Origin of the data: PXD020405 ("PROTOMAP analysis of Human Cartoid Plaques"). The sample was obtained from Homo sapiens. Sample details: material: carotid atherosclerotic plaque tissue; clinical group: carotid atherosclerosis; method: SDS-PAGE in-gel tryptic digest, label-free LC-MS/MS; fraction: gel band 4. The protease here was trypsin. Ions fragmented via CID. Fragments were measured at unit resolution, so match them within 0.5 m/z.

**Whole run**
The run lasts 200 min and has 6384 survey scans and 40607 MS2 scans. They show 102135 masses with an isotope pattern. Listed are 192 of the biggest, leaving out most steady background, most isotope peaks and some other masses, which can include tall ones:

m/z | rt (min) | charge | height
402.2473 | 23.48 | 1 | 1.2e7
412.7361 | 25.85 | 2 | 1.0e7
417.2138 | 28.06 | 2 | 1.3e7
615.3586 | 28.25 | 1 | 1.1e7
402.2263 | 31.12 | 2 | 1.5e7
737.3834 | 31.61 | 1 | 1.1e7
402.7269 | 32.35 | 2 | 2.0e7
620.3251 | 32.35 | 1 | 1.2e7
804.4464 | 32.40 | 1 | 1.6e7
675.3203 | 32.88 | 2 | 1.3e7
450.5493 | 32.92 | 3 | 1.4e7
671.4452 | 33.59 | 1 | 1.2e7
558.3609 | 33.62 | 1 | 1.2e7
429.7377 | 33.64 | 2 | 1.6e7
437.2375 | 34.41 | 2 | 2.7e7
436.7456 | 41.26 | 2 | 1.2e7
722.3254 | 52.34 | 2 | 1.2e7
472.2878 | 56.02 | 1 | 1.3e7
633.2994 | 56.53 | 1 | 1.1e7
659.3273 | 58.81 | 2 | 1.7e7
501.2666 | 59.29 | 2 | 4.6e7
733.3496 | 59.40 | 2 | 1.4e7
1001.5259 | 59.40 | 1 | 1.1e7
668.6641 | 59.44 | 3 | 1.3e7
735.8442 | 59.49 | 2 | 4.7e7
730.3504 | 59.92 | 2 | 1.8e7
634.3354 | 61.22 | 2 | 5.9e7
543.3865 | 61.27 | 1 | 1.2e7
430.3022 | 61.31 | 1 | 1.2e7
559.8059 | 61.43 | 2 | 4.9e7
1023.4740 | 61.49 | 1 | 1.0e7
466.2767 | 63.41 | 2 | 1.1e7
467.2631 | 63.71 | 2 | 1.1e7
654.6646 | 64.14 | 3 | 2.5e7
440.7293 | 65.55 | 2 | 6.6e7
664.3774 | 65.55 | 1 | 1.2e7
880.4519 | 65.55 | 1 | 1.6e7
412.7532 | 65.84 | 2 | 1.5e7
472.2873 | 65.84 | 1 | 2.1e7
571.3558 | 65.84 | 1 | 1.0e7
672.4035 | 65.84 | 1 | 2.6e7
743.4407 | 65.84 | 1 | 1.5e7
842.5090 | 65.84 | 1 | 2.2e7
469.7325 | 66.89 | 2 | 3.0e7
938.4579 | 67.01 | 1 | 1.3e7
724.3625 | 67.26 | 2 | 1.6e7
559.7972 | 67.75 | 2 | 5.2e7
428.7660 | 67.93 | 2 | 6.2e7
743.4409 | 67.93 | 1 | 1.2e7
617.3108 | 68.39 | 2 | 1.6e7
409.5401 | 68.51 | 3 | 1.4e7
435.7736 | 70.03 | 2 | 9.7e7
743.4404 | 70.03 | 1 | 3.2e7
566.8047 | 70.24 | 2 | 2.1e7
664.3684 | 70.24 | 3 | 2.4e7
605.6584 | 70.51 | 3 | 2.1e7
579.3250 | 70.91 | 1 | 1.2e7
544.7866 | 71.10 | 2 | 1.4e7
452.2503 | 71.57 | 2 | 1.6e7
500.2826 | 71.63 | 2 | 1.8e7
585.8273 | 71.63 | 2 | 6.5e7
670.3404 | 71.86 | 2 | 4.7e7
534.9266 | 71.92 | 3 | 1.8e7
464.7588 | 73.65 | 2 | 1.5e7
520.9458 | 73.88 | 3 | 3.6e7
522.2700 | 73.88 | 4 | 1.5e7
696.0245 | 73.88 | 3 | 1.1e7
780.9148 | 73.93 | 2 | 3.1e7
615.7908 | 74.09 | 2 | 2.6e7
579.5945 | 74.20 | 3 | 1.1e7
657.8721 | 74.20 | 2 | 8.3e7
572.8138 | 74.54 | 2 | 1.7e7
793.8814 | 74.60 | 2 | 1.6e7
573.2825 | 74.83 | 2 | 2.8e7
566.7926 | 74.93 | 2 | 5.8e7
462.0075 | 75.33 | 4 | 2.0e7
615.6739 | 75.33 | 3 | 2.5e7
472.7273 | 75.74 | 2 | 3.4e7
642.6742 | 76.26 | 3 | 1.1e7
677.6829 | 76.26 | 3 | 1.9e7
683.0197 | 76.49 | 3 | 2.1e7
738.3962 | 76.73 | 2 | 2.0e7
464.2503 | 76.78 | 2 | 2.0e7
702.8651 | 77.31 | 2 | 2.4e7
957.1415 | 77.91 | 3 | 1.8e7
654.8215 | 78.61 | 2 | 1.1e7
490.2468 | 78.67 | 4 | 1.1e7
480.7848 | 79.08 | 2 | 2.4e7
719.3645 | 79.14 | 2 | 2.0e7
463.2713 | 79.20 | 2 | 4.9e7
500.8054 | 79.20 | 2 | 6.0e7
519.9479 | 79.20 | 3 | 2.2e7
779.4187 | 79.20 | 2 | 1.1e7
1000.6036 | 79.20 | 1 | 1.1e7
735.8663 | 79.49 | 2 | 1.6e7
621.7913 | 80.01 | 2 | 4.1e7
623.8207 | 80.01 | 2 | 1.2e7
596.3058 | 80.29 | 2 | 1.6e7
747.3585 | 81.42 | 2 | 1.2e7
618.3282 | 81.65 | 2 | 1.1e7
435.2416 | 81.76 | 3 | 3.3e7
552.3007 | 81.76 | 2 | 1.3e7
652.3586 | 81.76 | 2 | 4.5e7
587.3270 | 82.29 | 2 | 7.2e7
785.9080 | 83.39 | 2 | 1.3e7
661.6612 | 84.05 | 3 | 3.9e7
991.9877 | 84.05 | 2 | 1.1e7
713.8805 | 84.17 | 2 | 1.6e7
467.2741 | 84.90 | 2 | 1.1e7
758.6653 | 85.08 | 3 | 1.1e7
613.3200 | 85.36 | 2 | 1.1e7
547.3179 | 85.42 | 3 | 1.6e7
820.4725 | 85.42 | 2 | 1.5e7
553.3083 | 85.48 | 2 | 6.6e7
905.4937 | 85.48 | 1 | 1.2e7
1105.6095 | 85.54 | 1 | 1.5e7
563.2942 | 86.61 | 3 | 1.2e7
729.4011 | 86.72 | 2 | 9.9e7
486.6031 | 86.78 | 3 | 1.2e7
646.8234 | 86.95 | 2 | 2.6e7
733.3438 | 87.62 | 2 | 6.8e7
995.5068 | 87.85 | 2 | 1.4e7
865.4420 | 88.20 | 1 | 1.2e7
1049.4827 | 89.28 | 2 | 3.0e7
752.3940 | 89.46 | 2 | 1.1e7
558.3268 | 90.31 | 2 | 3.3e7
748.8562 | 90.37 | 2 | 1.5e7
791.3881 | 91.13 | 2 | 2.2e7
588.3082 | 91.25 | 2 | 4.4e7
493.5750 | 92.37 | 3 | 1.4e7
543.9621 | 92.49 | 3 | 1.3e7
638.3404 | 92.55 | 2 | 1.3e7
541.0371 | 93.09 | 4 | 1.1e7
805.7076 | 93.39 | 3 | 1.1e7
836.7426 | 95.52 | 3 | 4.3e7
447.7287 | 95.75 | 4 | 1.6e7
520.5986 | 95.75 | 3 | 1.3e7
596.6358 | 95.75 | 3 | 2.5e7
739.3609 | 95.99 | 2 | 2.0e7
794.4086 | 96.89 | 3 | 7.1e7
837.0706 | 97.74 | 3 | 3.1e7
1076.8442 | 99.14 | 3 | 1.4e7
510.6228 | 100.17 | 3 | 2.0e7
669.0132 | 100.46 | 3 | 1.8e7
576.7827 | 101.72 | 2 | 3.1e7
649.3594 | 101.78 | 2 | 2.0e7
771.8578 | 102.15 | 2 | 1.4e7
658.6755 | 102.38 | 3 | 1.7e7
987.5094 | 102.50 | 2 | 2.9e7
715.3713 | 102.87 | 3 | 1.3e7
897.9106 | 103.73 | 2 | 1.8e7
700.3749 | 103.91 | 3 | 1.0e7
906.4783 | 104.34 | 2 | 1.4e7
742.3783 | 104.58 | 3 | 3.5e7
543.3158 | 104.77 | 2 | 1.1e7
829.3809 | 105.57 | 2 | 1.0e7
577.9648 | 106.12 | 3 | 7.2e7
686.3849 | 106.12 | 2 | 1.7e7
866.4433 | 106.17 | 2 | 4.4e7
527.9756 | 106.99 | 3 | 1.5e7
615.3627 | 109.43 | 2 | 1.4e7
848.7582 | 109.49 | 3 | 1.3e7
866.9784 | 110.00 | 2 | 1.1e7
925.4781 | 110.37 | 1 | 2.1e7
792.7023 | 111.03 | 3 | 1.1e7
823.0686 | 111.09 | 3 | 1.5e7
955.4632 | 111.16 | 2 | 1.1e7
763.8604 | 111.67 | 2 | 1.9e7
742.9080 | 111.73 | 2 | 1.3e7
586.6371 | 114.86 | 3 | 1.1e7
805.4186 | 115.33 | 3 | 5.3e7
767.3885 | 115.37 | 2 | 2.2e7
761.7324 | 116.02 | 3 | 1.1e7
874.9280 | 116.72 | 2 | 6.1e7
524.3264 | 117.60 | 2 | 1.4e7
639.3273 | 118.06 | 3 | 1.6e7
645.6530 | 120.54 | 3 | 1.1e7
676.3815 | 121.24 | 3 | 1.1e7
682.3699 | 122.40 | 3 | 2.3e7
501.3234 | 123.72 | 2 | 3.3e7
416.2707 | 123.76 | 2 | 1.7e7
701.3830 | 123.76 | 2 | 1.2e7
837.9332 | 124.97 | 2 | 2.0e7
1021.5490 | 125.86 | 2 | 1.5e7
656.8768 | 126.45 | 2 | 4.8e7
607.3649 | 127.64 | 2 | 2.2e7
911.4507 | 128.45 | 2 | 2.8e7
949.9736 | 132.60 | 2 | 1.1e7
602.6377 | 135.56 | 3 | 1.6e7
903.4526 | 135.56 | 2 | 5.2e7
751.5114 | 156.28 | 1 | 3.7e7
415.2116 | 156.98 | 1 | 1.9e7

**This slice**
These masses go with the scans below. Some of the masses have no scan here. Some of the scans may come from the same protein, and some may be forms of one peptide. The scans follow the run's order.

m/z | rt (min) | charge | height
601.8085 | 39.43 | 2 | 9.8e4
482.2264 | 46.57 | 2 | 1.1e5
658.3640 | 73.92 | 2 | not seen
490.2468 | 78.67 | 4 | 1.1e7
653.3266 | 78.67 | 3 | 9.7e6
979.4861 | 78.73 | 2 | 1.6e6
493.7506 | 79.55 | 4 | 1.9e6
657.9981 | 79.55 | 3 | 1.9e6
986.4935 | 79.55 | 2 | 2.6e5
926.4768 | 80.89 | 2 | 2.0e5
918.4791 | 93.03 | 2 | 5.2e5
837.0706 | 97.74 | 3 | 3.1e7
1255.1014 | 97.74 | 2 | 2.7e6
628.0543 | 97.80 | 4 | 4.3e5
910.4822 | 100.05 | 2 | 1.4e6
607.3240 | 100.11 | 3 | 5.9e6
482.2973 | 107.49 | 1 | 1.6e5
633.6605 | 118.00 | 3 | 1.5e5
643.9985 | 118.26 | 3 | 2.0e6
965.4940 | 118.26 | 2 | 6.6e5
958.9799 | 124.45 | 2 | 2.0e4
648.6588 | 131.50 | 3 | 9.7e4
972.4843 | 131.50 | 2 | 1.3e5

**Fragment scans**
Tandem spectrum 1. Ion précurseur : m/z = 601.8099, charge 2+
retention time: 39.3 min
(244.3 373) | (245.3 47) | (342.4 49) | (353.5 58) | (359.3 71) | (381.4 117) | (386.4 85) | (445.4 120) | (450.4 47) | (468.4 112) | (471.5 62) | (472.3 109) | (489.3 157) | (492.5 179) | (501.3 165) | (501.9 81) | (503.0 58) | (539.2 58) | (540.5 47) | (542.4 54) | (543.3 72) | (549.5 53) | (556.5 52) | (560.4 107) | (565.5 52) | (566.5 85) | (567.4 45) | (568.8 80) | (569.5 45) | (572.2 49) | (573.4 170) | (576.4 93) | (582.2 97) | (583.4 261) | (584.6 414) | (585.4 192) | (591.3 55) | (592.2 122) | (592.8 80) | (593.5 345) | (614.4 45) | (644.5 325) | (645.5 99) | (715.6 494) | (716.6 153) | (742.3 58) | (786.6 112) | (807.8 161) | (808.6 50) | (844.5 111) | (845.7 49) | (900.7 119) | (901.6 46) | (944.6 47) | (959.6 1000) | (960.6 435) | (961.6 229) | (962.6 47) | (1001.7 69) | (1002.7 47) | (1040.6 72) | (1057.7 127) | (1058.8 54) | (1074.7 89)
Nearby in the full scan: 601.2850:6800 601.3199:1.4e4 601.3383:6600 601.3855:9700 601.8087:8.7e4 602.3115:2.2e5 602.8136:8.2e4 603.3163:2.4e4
Peptide: KIAELC(pam)DDPK, tentative
Fragment matches: {"y2": 244.3, "y3-NH3": 342.4, "y3": 359.3, "y6 2+": 381.4, "b7": 844.5, "b7 iso1": 845.7, "y8-NH3": 944.6, "b8": 959.6, "b8 iso1": 960.6, "y9": 1074.7}

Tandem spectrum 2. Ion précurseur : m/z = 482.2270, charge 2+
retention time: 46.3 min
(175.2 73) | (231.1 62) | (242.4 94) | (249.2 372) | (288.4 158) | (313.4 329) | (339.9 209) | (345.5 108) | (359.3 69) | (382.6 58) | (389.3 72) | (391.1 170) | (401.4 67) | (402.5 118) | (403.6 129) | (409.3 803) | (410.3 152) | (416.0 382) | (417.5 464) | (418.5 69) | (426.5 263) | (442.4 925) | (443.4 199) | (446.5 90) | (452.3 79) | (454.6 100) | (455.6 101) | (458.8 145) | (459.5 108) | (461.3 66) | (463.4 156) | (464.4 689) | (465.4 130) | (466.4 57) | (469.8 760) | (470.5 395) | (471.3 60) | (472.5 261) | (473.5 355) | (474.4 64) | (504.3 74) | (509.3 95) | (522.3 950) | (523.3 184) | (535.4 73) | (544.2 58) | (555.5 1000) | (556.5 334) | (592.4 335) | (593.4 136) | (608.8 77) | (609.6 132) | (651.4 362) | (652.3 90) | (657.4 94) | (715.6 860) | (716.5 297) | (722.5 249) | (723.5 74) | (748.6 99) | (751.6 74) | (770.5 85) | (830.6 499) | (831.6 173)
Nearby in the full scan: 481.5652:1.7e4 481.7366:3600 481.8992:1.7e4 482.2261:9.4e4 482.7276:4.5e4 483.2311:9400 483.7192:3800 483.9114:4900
Peptide: KIAELC(cam)DD, firm
Fragment matches: {"y2-H2O": 231.1, "b2": 242.4, "y2": 249.2, "b3": 313.4, "y3": 409.3, "y3 iso1": 410.3, "b7 2+": 416.0, "b4": 442.4, "b4 iso1": 443.4, "p-H2O 2+": 473.5, "y4-H2O": 504.3, "y4": 522.3, "y4 iso1": 523.3, "b5": 555.5, "b5 iso1": 556.5, "y5": 651.4, "y5 iso1": 652.3, "b6": 715.6, "b6 iso1": 716.5, "y6": 722.5, "y6 iso1": 723.5, "b7": 830.6, "b7 iso1": 831.6}

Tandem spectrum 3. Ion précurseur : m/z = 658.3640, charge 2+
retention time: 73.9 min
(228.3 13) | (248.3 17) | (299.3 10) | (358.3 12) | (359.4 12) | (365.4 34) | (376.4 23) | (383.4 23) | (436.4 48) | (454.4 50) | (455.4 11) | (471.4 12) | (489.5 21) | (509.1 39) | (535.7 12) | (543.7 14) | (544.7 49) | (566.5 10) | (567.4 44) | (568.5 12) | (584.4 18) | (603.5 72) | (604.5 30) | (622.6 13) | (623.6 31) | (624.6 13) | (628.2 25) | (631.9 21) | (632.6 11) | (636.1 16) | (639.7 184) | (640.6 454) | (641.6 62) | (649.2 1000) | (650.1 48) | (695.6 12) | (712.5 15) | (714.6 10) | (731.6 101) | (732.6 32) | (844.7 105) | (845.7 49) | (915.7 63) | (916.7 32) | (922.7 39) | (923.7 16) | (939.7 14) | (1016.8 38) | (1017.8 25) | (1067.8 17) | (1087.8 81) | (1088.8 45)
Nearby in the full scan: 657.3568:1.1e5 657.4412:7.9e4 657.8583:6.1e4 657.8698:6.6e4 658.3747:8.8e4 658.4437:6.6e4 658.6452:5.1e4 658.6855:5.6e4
Peptide: QVATALQN(deam)LQTK, fair; else QVATALQNLQTK with an M+1 precursor, speculative; else QVATALQ(deam)NLQTK, speculative
Fragment matches under the best match: {"y3": 376.4, "b4-NH3": 383.4, "b5-NH3": 454.4, "b5-NH3 iso1": 455.4, "y4": 489.5, "b6-NH3": 567.4, "b6-NH3 iso1": 568.5, "y5": 604.5, "p-H2O 2+": 649.2, "b9-H2O": 922.7}

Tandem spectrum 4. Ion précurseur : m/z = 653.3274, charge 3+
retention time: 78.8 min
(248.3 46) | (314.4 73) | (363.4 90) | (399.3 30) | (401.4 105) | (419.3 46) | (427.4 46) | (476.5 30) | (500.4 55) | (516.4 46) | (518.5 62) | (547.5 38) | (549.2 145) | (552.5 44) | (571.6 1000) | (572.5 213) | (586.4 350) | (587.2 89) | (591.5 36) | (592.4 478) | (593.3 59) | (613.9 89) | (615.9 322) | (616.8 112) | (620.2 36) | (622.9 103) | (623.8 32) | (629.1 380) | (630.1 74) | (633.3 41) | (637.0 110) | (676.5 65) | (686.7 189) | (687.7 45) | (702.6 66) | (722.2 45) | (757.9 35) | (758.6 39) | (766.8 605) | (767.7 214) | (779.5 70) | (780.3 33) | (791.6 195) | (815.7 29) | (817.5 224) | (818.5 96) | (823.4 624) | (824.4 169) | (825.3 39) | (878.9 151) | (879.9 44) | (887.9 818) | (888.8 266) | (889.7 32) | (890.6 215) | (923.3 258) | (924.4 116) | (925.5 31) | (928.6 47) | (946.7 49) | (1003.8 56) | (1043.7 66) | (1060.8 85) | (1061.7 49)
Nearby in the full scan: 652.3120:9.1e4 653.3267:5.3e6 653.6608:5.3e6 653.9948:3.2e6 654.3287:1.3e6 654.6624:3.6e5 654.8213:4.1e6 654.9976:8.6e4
Peptide: IAELC(cam)DDPKERDDILR, firm
Fragment matches: {"y3": 401.4, "b4": 427.4, "y4": 516.4, "y13 3+": 549.2, "y9 2+": 571.6, "b10 2+": 586.4, "y14 3+": 592.4, "y15 3+": 615.9, "y10 2+": 629.1, "y11 2+": 686.7, "y12 2+": 766.8, "b13 2+": 779.5, "b7": 817.5, "b7 iso1": 818.5, "y13 2+": 823.4, "y14 2+": 887.9, "y15 2+": 923.3}

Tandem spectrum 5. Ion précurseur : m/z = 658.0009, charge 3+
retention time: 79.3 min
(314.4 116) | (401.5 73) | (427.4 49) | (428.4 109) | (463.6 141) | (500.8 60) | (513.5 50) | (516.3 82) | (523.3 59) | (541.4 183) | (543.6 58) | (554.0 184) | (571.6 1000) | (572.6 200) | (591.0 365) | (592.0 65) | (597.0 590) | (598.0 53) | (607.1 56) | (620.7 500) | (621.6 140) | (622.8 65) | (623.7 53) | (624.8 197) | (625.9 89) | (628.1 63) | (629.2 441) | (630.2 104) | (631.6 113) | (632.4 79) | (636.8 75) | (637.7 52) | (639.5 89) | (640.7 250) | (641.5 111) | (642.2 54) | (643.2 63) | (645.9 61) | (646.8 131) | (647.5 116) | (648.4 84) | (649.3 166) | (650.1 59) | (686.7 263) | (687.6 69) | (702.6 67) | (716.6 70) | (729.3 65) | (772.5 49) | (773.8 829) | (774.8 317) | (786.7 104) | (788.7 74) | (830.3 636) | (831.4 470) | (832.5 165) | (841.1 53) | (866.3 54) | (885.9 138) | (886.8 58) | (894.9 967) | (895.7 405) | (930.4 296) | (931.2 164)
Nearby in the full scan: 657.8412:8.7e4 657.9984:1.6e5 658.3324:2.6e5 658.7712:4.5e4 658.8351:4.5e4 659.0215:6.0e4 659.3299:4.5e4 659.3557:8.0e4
Against scan 4, the neutral mass is about 14.02 Da heavier. Shared peaks include scan 4's b4, y3, y4, y9 2+, y10 2+ and y11 2+. Shifted by that mass, divided by the ion's charge: scan 4's b13 2+ to 786.7, y12 2+ to 773.8, y13 2+ to 830.3, y14 2+ to 894.9, y14 3+ to 597.0.
Peptide: IAELC(pam)DDPKERDDILR, good
Fragment matches: {"y3": 401.5, "b4": 427.4, "y4": 516.3, "y9 2+": 571.6, "y14 3+": 597.0, "y15 3+": 620.7, "y10 2+": 629.2, "y11 2+": 686.7, "y12 2+": 773.8, "b13 2+": 786.7, "y13 2+": 830.3, "y14 2+": 894.9, "y15 2+": 930.4}

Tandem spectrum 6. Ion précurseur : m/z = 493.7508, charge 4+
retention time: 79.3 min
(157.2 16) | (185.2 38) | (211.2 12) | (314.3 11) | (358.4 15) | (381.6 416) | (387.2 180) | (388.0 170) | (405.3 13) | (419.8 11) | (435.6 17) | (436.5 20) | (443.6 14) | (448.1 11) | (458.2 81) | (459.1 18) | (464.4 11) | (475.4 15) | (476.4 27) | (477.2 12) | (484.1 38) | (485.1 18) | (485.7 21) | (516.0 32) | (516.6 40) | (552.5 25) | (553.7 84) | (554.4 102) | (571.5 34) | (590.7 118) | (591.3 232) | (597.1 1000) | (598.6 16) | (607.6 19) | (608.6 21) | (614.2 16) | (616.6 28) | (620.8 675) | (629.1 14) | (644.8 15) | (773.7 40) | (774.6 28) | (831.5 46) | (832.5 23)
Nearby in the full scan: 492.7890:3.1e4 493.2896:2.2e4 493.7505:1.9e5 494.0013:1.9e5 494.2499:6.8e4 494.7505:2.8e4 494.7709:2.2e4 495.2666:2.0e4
Same neutral mass as scan 5, in a different charge state and at about the same time. The peaks in common include that scan's y4, y9 2+, y12 2+, y14 3+ and y15 3+.
Peptide: IAELC(pam)DDPKERDDILR, good
Fragment matches: {"b2": 185.2, "y9 3+": 381.6, "y11 3+": 458.2, "y4": 516.6, "y13 3+": 553.7, "y9 2+": 571.5, "y14 3+": 597.1, "y15 3+": 620.8, "y12 2+": 773.7, "b7": 831.5, "b7 iso1": 832.5}

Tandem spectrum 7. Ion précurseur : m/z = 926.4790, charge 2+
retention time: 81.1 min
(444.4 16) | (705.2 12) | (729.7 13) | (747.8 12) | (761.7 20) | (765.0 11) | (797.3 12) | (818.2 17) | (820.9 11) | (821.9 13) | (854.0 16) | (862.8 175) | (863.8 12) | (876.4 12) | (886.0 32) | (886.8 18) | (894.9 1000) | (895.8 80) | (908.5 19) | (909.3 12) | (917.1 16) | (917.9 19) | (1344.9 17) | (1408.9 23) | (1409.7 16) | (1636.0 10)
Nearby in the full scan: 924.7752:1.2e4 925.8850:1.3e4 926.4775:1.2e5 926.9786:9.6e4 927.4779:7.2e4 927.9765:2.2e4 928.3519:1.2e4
Peptide: LANVM(ox)M(ox)GPYRQDLLAK, tentative
Fragment matches: {"b12": 1408.9, "b12 iso1": 1409.7}

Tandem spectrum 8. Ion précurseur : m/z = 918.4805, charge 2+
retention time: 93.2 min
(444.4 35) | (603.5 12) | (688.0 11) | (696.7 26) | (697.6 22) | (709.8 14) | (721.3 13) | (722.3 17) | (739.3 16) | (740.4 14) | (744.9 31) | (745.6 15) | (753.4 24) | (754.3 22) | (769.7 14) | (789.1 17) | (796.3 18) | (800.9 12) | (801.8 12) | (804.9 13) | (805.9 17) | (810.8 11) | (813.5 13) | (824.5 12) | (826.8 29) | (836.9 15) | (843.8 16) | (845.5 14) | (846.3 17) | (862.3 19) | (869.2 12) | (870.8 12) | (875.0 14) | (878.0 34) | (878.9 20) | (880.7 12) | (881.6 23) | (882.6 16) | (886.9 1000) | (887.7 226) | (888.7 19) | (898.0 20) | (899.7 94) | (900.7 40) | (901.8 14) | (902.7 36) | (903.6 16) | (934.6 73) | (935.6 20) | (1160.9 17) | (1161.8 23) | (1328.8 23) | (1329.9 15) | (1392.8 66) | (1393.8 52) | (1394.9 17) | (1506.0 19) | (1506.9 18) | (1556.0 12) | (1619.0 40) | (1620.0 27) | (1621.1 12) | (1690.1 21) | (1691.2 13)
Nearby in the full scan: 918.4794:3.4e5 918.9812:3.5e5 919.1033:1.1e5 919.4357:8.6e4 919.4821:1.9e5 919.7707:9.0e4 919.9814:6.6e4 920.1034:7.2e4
Peptide: LANVMM(ox)GPYRQDLLAK, tentative; else LANVM(ox)MGPYRQDLLAK, speculative
Positional isomers that this scan does not fully resolve.
Fragment matches under the best match: {"y4": 444.4, "b12": 1392.8, "b12 iso1": 1393.8, "b14": 1619.0, "b14 iso1": 1620.0, "b15": 1690.1, "b15 iso1": 1691.2}

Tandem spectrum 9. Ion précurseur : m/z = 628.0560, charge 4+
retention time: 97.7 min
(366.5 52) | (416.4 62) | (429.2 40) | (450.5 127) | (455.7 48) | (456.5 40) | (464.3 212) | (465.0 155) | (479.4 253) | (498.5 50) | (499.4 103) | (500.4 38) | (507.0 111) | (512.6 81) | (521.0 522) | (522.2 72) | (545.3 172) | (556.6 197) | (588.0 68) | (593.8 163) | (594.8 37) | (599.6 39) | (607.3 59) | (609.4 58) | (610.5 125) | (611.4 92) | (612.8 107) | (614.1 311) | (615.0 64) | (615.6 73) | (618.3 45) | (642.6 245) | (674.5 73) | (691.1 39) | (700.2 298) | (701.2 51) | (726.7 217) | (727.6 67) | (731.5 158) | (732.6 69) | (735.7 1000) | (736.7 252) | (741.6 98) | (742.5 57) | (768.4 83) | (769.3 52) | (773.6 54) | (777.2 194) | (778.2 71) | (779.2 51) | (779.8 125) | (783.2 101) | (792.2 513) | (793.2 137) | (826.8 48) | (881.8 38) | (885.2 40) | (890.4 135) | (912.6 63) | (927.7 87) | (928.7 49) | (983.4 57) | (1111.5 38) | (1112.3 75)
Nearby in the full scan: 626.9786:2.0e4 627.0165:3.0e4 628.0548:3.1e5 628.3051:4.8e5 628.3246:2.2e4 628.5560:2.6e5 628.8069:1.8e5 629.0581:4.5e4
Peptide: KIDAAQNWLADPN(deam)GGPEGEEQIR, good
Fragment matches: {"y3": 416.4, "b8 2+": 464.3, "y8 2+": 479.4, "b5": 499.4, "b5 iso1": 500.4, "b9 2+": 521.0, "y4": 545.3, "b10 2+": 556.6, "y11 2+": 593.8, "b6-H2O": 609.4, "b6-NH3": 610.5, "b11 2+": 614.1, "y12 2+": 642.6, "y5": 674.5, "y13 2+": 700.2, "y6": 731.5, "y6 iso1": 732.6, "y14 2+": 735.7, "b7": 741.6, "b7 iso1": 742.5, "b15 2+": 777.2, "y15-H2O 2+": 783.2, "y15 2+": 792.2, "y16 2+": 885.2, "b17 2+": 890.4, "b8": 927.7, "b8 iso1": 928.7}

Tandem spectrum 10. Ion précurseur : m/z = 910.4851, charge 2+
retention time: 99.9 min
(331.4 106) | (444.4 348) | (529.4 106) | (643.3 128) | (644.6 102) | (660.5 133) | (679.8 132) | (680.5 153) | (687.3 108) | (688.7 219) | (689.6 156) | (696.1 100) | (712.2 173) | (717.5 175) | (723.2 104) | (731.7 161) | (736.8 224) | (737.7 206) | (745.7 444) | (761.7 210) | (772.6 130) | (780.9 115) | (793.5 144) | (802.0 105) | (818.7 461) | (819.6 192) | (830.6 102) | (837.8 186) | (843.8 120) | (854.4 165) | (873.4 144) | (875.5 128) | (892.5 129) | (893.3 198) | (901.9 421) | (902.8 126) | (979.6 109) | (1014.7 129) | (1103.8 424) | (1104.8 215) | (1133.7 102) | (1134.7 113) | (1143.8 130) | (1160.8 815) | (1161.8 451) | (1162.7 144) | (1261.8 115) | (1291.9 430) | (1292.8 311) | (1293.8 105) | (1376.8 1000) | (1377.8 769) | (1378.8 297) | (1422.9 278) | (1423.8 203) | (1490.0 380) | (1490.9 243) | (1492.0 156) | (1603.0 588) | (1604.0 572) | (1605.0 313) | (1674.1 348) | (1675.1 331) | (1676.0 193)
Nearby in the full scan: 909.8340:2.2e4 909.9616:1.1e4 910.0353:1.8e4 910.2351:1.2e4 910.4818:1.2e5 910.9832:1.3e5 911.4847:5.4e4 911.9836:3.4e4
Peptide: LANVMMGPYRQDLLAK, firm
Fragment matches: {"y3": 331.4, "y4": 444.4, "b5": 529.4, "b6": 660.5, "y12 2+": 712.2, "b7": 717.5, "b13 2+": 745.7, "y13 2+": 761.7, "y14 2+": 818.7, "b15 2+": 837.8, "y7": 843.8, "y15 2+": 854.4, "p-H2O 2+": 901.9, "y9": 1103.8, "y9 iso1": 1104.8, "b10": 1133.7, "y10": 1160.8, "y10 iso1": 1161.8, "b11": 1261.8, "y11": 1291.9, "y11 iso1": 1292.8, "b12": 1376.8, "b12 iso1": 1377.8, "y12": 1422.9, "y12 iso1": 1423.8, "b13": 1490.0, "b13 iso1": 1490.9, "b14": 1603.0, "b14 iso1": 1604.0, "b15": 1674.1, "b15 iso1": 1675.1}

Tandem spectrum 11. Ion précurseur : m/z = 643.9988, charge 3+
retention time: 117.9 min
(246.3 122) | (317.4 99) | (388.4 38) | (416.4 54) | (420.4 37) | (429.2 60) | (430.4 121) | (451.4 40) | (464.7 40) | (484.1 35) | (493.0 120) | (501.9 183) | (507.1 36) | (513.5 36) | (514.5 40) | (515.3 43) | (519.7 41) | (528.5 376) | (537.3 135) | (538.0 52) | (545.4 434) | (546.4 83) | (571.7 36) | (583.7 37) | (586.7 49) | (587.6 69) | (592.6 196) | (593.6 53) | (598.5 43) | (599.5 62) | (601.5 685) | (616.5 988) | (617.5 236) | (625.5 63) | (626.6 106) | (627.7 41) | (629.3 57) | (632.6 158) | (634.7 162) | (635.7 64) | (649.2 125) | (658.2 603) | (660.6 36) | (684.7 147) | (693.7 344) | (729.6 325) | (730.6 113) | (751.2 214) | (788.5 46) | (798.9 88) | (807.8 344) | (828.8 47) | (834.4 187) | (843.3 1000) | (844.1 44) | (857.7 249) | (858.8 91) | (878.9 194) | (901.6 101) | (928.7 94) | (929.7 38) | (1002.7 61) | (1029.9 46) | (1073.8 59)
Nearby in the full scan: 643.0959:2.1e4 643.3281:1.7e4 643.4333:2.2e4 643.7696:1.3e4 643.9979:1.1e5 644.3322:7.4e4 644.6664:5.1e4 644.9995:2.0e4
Peptide: C(pam)DRVDQLTAQLADLAAR, fair
Fragment matches: {"y2": 246.3, "y3": 317.4, "y8-H2O 2+": 420.4, "y4": 430.4, "b7 2+": 451.4, "b8-H2O 2+": 493.0, "b8 2+": 501.9, "b9 2+": 537.3, "y5 or b4": 545.4, "b10-H2O 2+": 592.6, "y6-H2O": 598.5, "y6-NH3": 599.5, "b10 2+": 601.5, "y6": 616.5, "y6 iso1": 617.5, "b11 2+": 658.2, "b5": 660.6, "b12-H2O 2+ or y13-H2O 2+": 684.7, "y13 2+ or b12 2+": 693.7, "y7": 729.6, "y7 iso1": 730.6, "b13 2+": 751.2, "b6": 788.5, "b14 2+": 807.8, "b15 2+": 843.3, "y8": 857.7, "y8 iso1": 858.8, "y16 2+ or b16 2+": 878.9, "b7": 901.6, "y9": 928.7, "y9 iso1": 929.7, "b8": 1002.7, "b9": 1073.8}

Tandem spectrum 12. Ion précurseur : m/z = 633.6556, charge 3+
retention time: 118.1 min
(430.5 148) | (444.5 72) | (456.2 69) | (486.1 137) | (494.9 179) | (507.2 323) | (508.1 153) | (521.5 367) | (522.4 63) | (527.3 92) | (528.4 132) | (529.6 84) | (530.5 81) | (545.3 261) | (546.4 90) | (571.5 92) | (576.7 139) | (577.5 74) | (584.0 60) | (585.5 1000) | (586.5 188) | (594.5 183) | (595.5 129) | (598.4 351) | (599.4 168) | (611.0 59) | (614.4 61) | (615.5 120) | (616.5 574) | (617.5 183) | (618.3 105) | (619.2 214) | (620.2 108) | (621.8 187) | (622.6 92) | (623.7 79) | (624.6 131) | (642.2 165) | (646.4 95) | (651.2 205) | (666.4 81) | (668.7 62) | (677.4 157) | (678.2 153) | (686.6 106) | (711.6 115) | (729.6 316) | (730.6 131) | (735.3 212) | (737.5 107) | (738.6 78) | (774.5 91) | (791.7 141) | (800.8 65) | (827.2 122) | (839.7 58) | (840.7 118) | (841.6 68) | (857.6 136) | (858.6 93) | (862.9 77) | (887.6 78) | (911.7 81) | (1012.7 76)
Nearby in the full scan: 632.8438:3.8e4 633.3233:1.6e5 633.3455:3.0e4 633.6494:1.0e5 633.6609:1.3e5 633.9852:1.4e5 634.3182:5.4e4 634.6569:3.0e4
Peptide: C(cam)DRVDQLTAQ(-nh3)LADLAAR, fair
Fragment matches: {"y4": 430.5, "b7 2+": 444.5, "b8 2+": 494.9, "y10 2+": 507.2, "b9-H2O 2+": 521.5, "y5": 545.3, "y5 iso1": 546.4, "y6": 616.5, "y6 iso1": 617.5, "b5": 646.4, "y7-H2O": 711.6, "y7": 729.6, "y7 iso1": 730.6, "b6": 774.5, "y8": 840.7, "y8 iso1": 841.6, "b7": 887.6, "y9": 911.7, "y10": 1012.7}

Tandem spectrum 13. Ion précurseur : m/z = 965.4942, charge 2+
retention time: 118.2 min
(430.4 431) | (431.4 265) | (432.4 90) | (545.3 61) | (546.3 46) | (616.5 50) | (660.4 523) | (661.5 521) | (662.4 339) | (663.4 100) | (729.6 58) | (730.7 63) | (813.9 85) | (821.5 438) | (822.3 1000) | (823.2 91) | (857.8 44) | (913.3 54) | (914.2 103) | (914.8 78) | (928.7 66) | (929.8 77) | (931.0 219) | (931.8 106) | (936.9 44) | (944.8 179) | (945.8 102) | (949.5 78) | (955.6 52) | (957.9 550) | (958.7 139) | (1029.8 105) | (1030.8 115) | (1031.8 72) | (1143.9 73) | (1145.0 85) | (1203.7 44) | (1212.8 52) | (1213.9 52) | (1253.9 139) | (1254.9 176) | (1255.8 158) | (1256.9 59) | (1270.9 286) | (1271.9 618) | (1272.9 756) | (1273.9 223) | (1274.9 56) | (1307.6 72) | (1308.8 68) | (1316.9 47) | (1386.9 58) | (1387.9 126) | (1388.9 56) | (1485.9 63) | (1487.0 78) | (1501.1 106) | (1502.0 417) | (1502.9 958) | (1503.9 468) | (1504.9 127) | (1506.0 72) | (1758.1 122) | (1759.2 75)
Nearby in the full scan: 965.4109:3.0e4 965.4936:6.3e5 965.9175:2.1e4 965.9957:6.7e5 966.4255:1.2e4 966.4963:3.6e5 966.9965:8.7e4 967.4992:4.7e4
Peptide: unidentified

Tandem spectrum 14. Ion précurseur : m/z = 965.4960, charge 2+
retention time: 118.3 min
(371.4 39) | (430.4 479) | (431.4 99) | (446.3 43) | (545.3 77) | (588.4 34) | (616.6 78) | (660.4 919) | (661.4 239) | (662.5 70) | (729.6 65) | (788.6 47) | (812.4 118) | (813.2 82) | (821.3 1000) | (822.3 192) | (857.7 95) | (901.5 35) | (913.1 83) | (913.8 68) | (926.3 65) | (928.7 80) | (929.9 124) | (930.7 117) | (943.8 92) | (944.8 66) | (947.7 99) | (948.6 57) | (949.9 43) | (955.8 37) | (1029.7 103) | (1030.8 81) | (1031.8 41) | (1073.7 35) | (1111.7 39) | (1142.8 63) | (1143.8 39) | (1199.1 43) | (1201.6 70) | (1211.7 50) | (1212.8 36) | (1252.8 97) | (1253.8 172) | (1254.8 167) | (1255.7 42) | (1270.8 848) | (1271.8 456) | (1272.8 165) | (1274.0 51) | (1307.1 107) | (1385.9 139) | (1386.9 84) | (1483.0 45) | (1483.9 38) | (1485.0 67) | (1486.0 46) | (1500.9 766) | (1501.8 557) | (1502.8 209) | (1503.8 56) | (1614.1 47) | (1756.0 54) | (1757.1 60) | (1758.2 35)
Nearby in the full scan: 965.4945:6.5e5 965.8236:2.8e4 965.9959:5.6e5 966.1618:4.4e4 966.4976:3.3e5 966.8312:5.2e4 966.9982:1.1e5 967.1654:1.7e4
Peptide: C(pam)DRVDQLTAQLADLAAR, fair
Fragment matches: {"y4": 430.4, "y4 iso1": 431.4, "b3": 446.3, "y6": 616.6, "b5": 660.4, "b5 iso1": 661.4, "y7": 729.6, "b6": 788.6, "y15 2+": 821.3, "y8": 857.7, "b7": 901.5, "y9": 928.7, "y10": 1029.7, "y10 iso1": 1030.8, "b9": 1073.7, "y11": 1142.8, "y11 iso1": 1143.8, "b10": 1201.6, "y12-H2O": 1252.8, "y12-NH3": 1253.8, "y12-NH3 iso1": 1254.8, "y12": 1270.8, "y12 iso1": 1271.8, "y13": 1385.9, "y13 iso1": 1386.9, "b13-H2O": 1483.0, "y14": 1485.0, "y14 iso1": 1486.0, "b13": 1500.9, "b13 iso1": 1501.8}

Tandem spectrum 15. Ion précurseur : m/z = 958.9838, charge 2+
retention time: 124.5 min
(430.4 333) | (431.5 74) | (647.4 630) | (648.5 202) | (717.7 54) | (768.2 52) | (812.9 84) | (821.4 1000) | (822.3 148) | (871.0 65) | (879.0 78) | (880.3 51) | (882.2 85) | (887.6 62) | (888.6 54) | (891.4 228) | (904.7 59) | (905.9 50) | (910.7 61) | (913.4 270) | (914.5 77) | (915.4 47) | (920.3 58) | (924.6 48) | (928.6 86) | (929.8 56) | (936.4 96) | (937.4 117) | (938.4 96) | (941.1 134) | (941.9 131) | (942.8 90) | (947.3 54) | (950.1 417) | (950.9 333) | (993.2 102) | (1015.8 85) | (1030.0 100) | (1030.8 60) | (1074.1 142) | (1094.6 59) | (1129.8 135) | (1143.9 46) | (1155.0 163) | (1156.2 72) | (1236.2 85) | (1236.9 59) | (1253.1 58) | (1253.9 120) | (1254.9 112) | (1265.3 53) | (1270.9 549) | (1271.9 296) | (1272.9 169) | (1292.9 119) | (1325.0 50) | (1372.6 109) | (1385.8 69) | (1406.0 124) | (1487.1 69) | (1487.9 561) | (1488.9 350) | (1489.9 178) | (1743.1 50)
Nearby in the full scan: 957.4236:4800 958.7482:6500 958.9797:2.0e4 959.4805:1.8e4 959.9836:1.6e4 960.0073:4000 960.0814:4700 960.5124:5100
Peptide: C(cam)DRVDQLTAQ(deam)LADLAAR, speculative; else C(cam)DRVDQ(deam)LTAQLADLAAR, speculative
Positional isomers that this scan does not fully resolve.
Fragment matches under the best match: {"y4": 430.4, "y4 iso1": 431.5, "y15-H2O 2+": 812.9, "y15 2+": 821.4, "b7": 887.6, "p-H2O 2+": 950.1, "y11": 1143.9, "y12-H2O": 1253.9, "y12-H2O iso1": 1254.9, "b12": 1372.6, "b13": 1487.9, "b13 iso1": 1488.9, "b16": 1743.1}

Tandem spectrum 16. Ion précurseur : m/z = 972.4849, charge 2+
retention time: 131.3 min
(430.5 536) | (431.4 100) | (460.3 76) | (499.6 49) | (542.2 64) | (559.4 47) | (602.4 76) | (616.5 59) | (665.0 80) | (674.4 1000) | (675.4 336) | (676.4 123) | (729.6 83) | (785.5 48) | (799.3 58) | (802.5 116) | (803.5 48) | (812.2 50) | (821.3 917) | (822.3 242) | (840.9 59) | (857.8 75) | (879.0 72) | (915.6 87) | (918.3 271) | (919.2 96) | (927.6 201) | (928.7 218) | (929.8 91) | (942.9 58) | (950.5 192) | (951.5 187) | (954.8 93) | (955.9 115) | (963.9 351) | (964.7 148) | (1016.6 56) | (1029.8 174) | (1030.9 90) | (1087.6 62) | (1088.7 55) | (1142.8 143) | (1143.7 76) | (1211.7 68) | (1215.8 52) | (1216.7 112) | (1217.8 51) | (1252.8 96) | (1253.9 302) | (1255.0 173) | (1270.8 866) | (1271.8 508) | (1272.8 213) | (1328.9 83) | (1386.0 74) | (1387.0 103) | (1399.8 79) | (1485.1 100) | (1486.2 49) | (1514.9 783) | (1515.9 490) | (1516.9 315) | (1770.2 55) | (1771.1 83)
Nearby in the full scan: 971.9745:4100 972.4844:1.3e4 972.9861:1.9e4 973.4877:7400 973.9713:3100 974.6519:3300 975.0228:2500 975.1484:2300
Peptide: (fo)-C(cam)DRVDQLTAQLADLAAR, good
Fragment matches: {"y4": 430.5, "y4 iso1": 431.4, "b3": 460.3, "b4-NH3": 542.2, "b4": 559.4, "y6": 616.5, "b11 2+": 665.0, "b5": 674.4, "b5 iso1": 675.4, "y7": 729.6, "b6-NH3": 785.5, "b6": 802.5, "b6 iso1": 803.5, "y15-H2O 2+": 812.2, "y15 2+": 821.3, "y8": 857.8, "b7": 915.6, "y9": 928.7, "y9 iso1": 929.8, "p-H2O 2+": 963.9, "b8": 1016.6, "y10": 1029.8, "y10 iso1": 1030.9, "b9": 1087.6, "y11": 1142.8, "y11 iso1": 1143.7, "b10": 1215.8, "y12-H2O": 1252.8, "y12": 1270.8, "y12 iso1": 1271.8, "b11": 1328.9, "y13": 1386.0, "b12": 1399.8, "y14": 1485.1, "y14 iso1": 1486.2, "b13": 1514.9, "b13 iso1": 1515.9, "b16": 1770.2}

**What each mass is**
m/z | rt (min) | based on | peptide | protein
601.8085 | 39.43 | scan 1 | KIAELC(pam)DDPK (only a guess) | VCL, if the peptide is right
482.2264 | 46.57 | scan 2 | KIAELC(cam)DD | VCL
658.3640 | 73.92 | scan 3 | QVATALQN(deam)LQTK (modification uncertain) | VCL
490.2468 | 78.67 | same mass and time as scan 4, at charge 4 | IAELC(cam)DDPKERDDILR | VCL
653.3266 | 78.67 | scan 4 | IAELC(cam)DDPKERDDILR | VCL
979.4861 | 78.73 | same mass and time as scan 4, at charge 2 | IAELC(cam)DDPKERDDILR | VCL
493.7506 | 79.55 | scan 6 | IAELC(pam)DDPKERDDILR | VCL
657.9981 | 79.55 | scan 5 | IAELC(pam)DDPKERDDILR | VCL
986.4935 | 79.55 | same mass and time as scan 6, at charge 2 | IAELC(pam)DDPKERDDILR | VCL
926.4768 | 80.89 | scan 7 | LANVM(ox)M(ox)GPYRQDLLAK (uncertain) | VCL, if the peptide is right
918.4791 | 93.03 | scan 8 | LANVMM(ox)GPYRQDLLAK (site uncertain) | VCL
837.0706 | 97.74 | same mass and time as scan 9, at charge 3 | KIDAAQNWLADPN(deam)GGPEGEEQIR | VCL
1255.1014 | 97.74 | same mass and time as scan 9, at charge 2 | KIDAAQNWLADPN(deam)GGPEGEEQIR | VCL
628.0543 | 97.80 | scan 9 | KIDAAQNWLADPN(deam)GGPEGEEQIR | VCL
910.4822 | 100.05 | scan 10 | LANVMMGPYRQDLLAK | VCL
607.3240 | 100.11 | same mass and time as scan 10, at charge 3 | LANVMMGPYRQDLLAK | VCL
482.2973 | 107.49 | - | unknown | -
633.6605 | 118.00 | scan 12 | C(cam)DRVDQLTAQ(-nh3)LADLAAR (uncertain) | VCL, if the peptide is right
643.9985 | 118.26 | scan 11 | C(pam)DRVDQLTAQLADLAAR (uncertain) | VCL, if the peptide is right
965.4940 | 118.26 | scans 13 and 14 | C(pam)DRVDQLTAQLADLAAR (uncertain) | VCL, if the peptide is right
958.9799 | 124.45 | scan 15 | C(cam)DRVDQLTAQ(deam)LADLAAR (only a guess) | VCL, if the peptide is right
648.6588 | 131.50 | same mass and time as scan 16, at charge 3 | (fo)-C(cam)DRVDQLTAQLADLAAR | VCL
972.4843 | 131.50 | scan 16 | (fo)-C(cam)DRVDQLTAQLADLAAR | VCL

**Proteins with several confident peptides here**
- Scans 2, 3, 4, 5, 6, 8, 9, 10 and 16: 6 peptides of Vinculin (VCL, P18206). These scans cover residues 387-409, 417-433, 465-476 and 529-561 of its 1134 residues. Scans 1, 7, 11, 12, 14 and 15 may belong here too.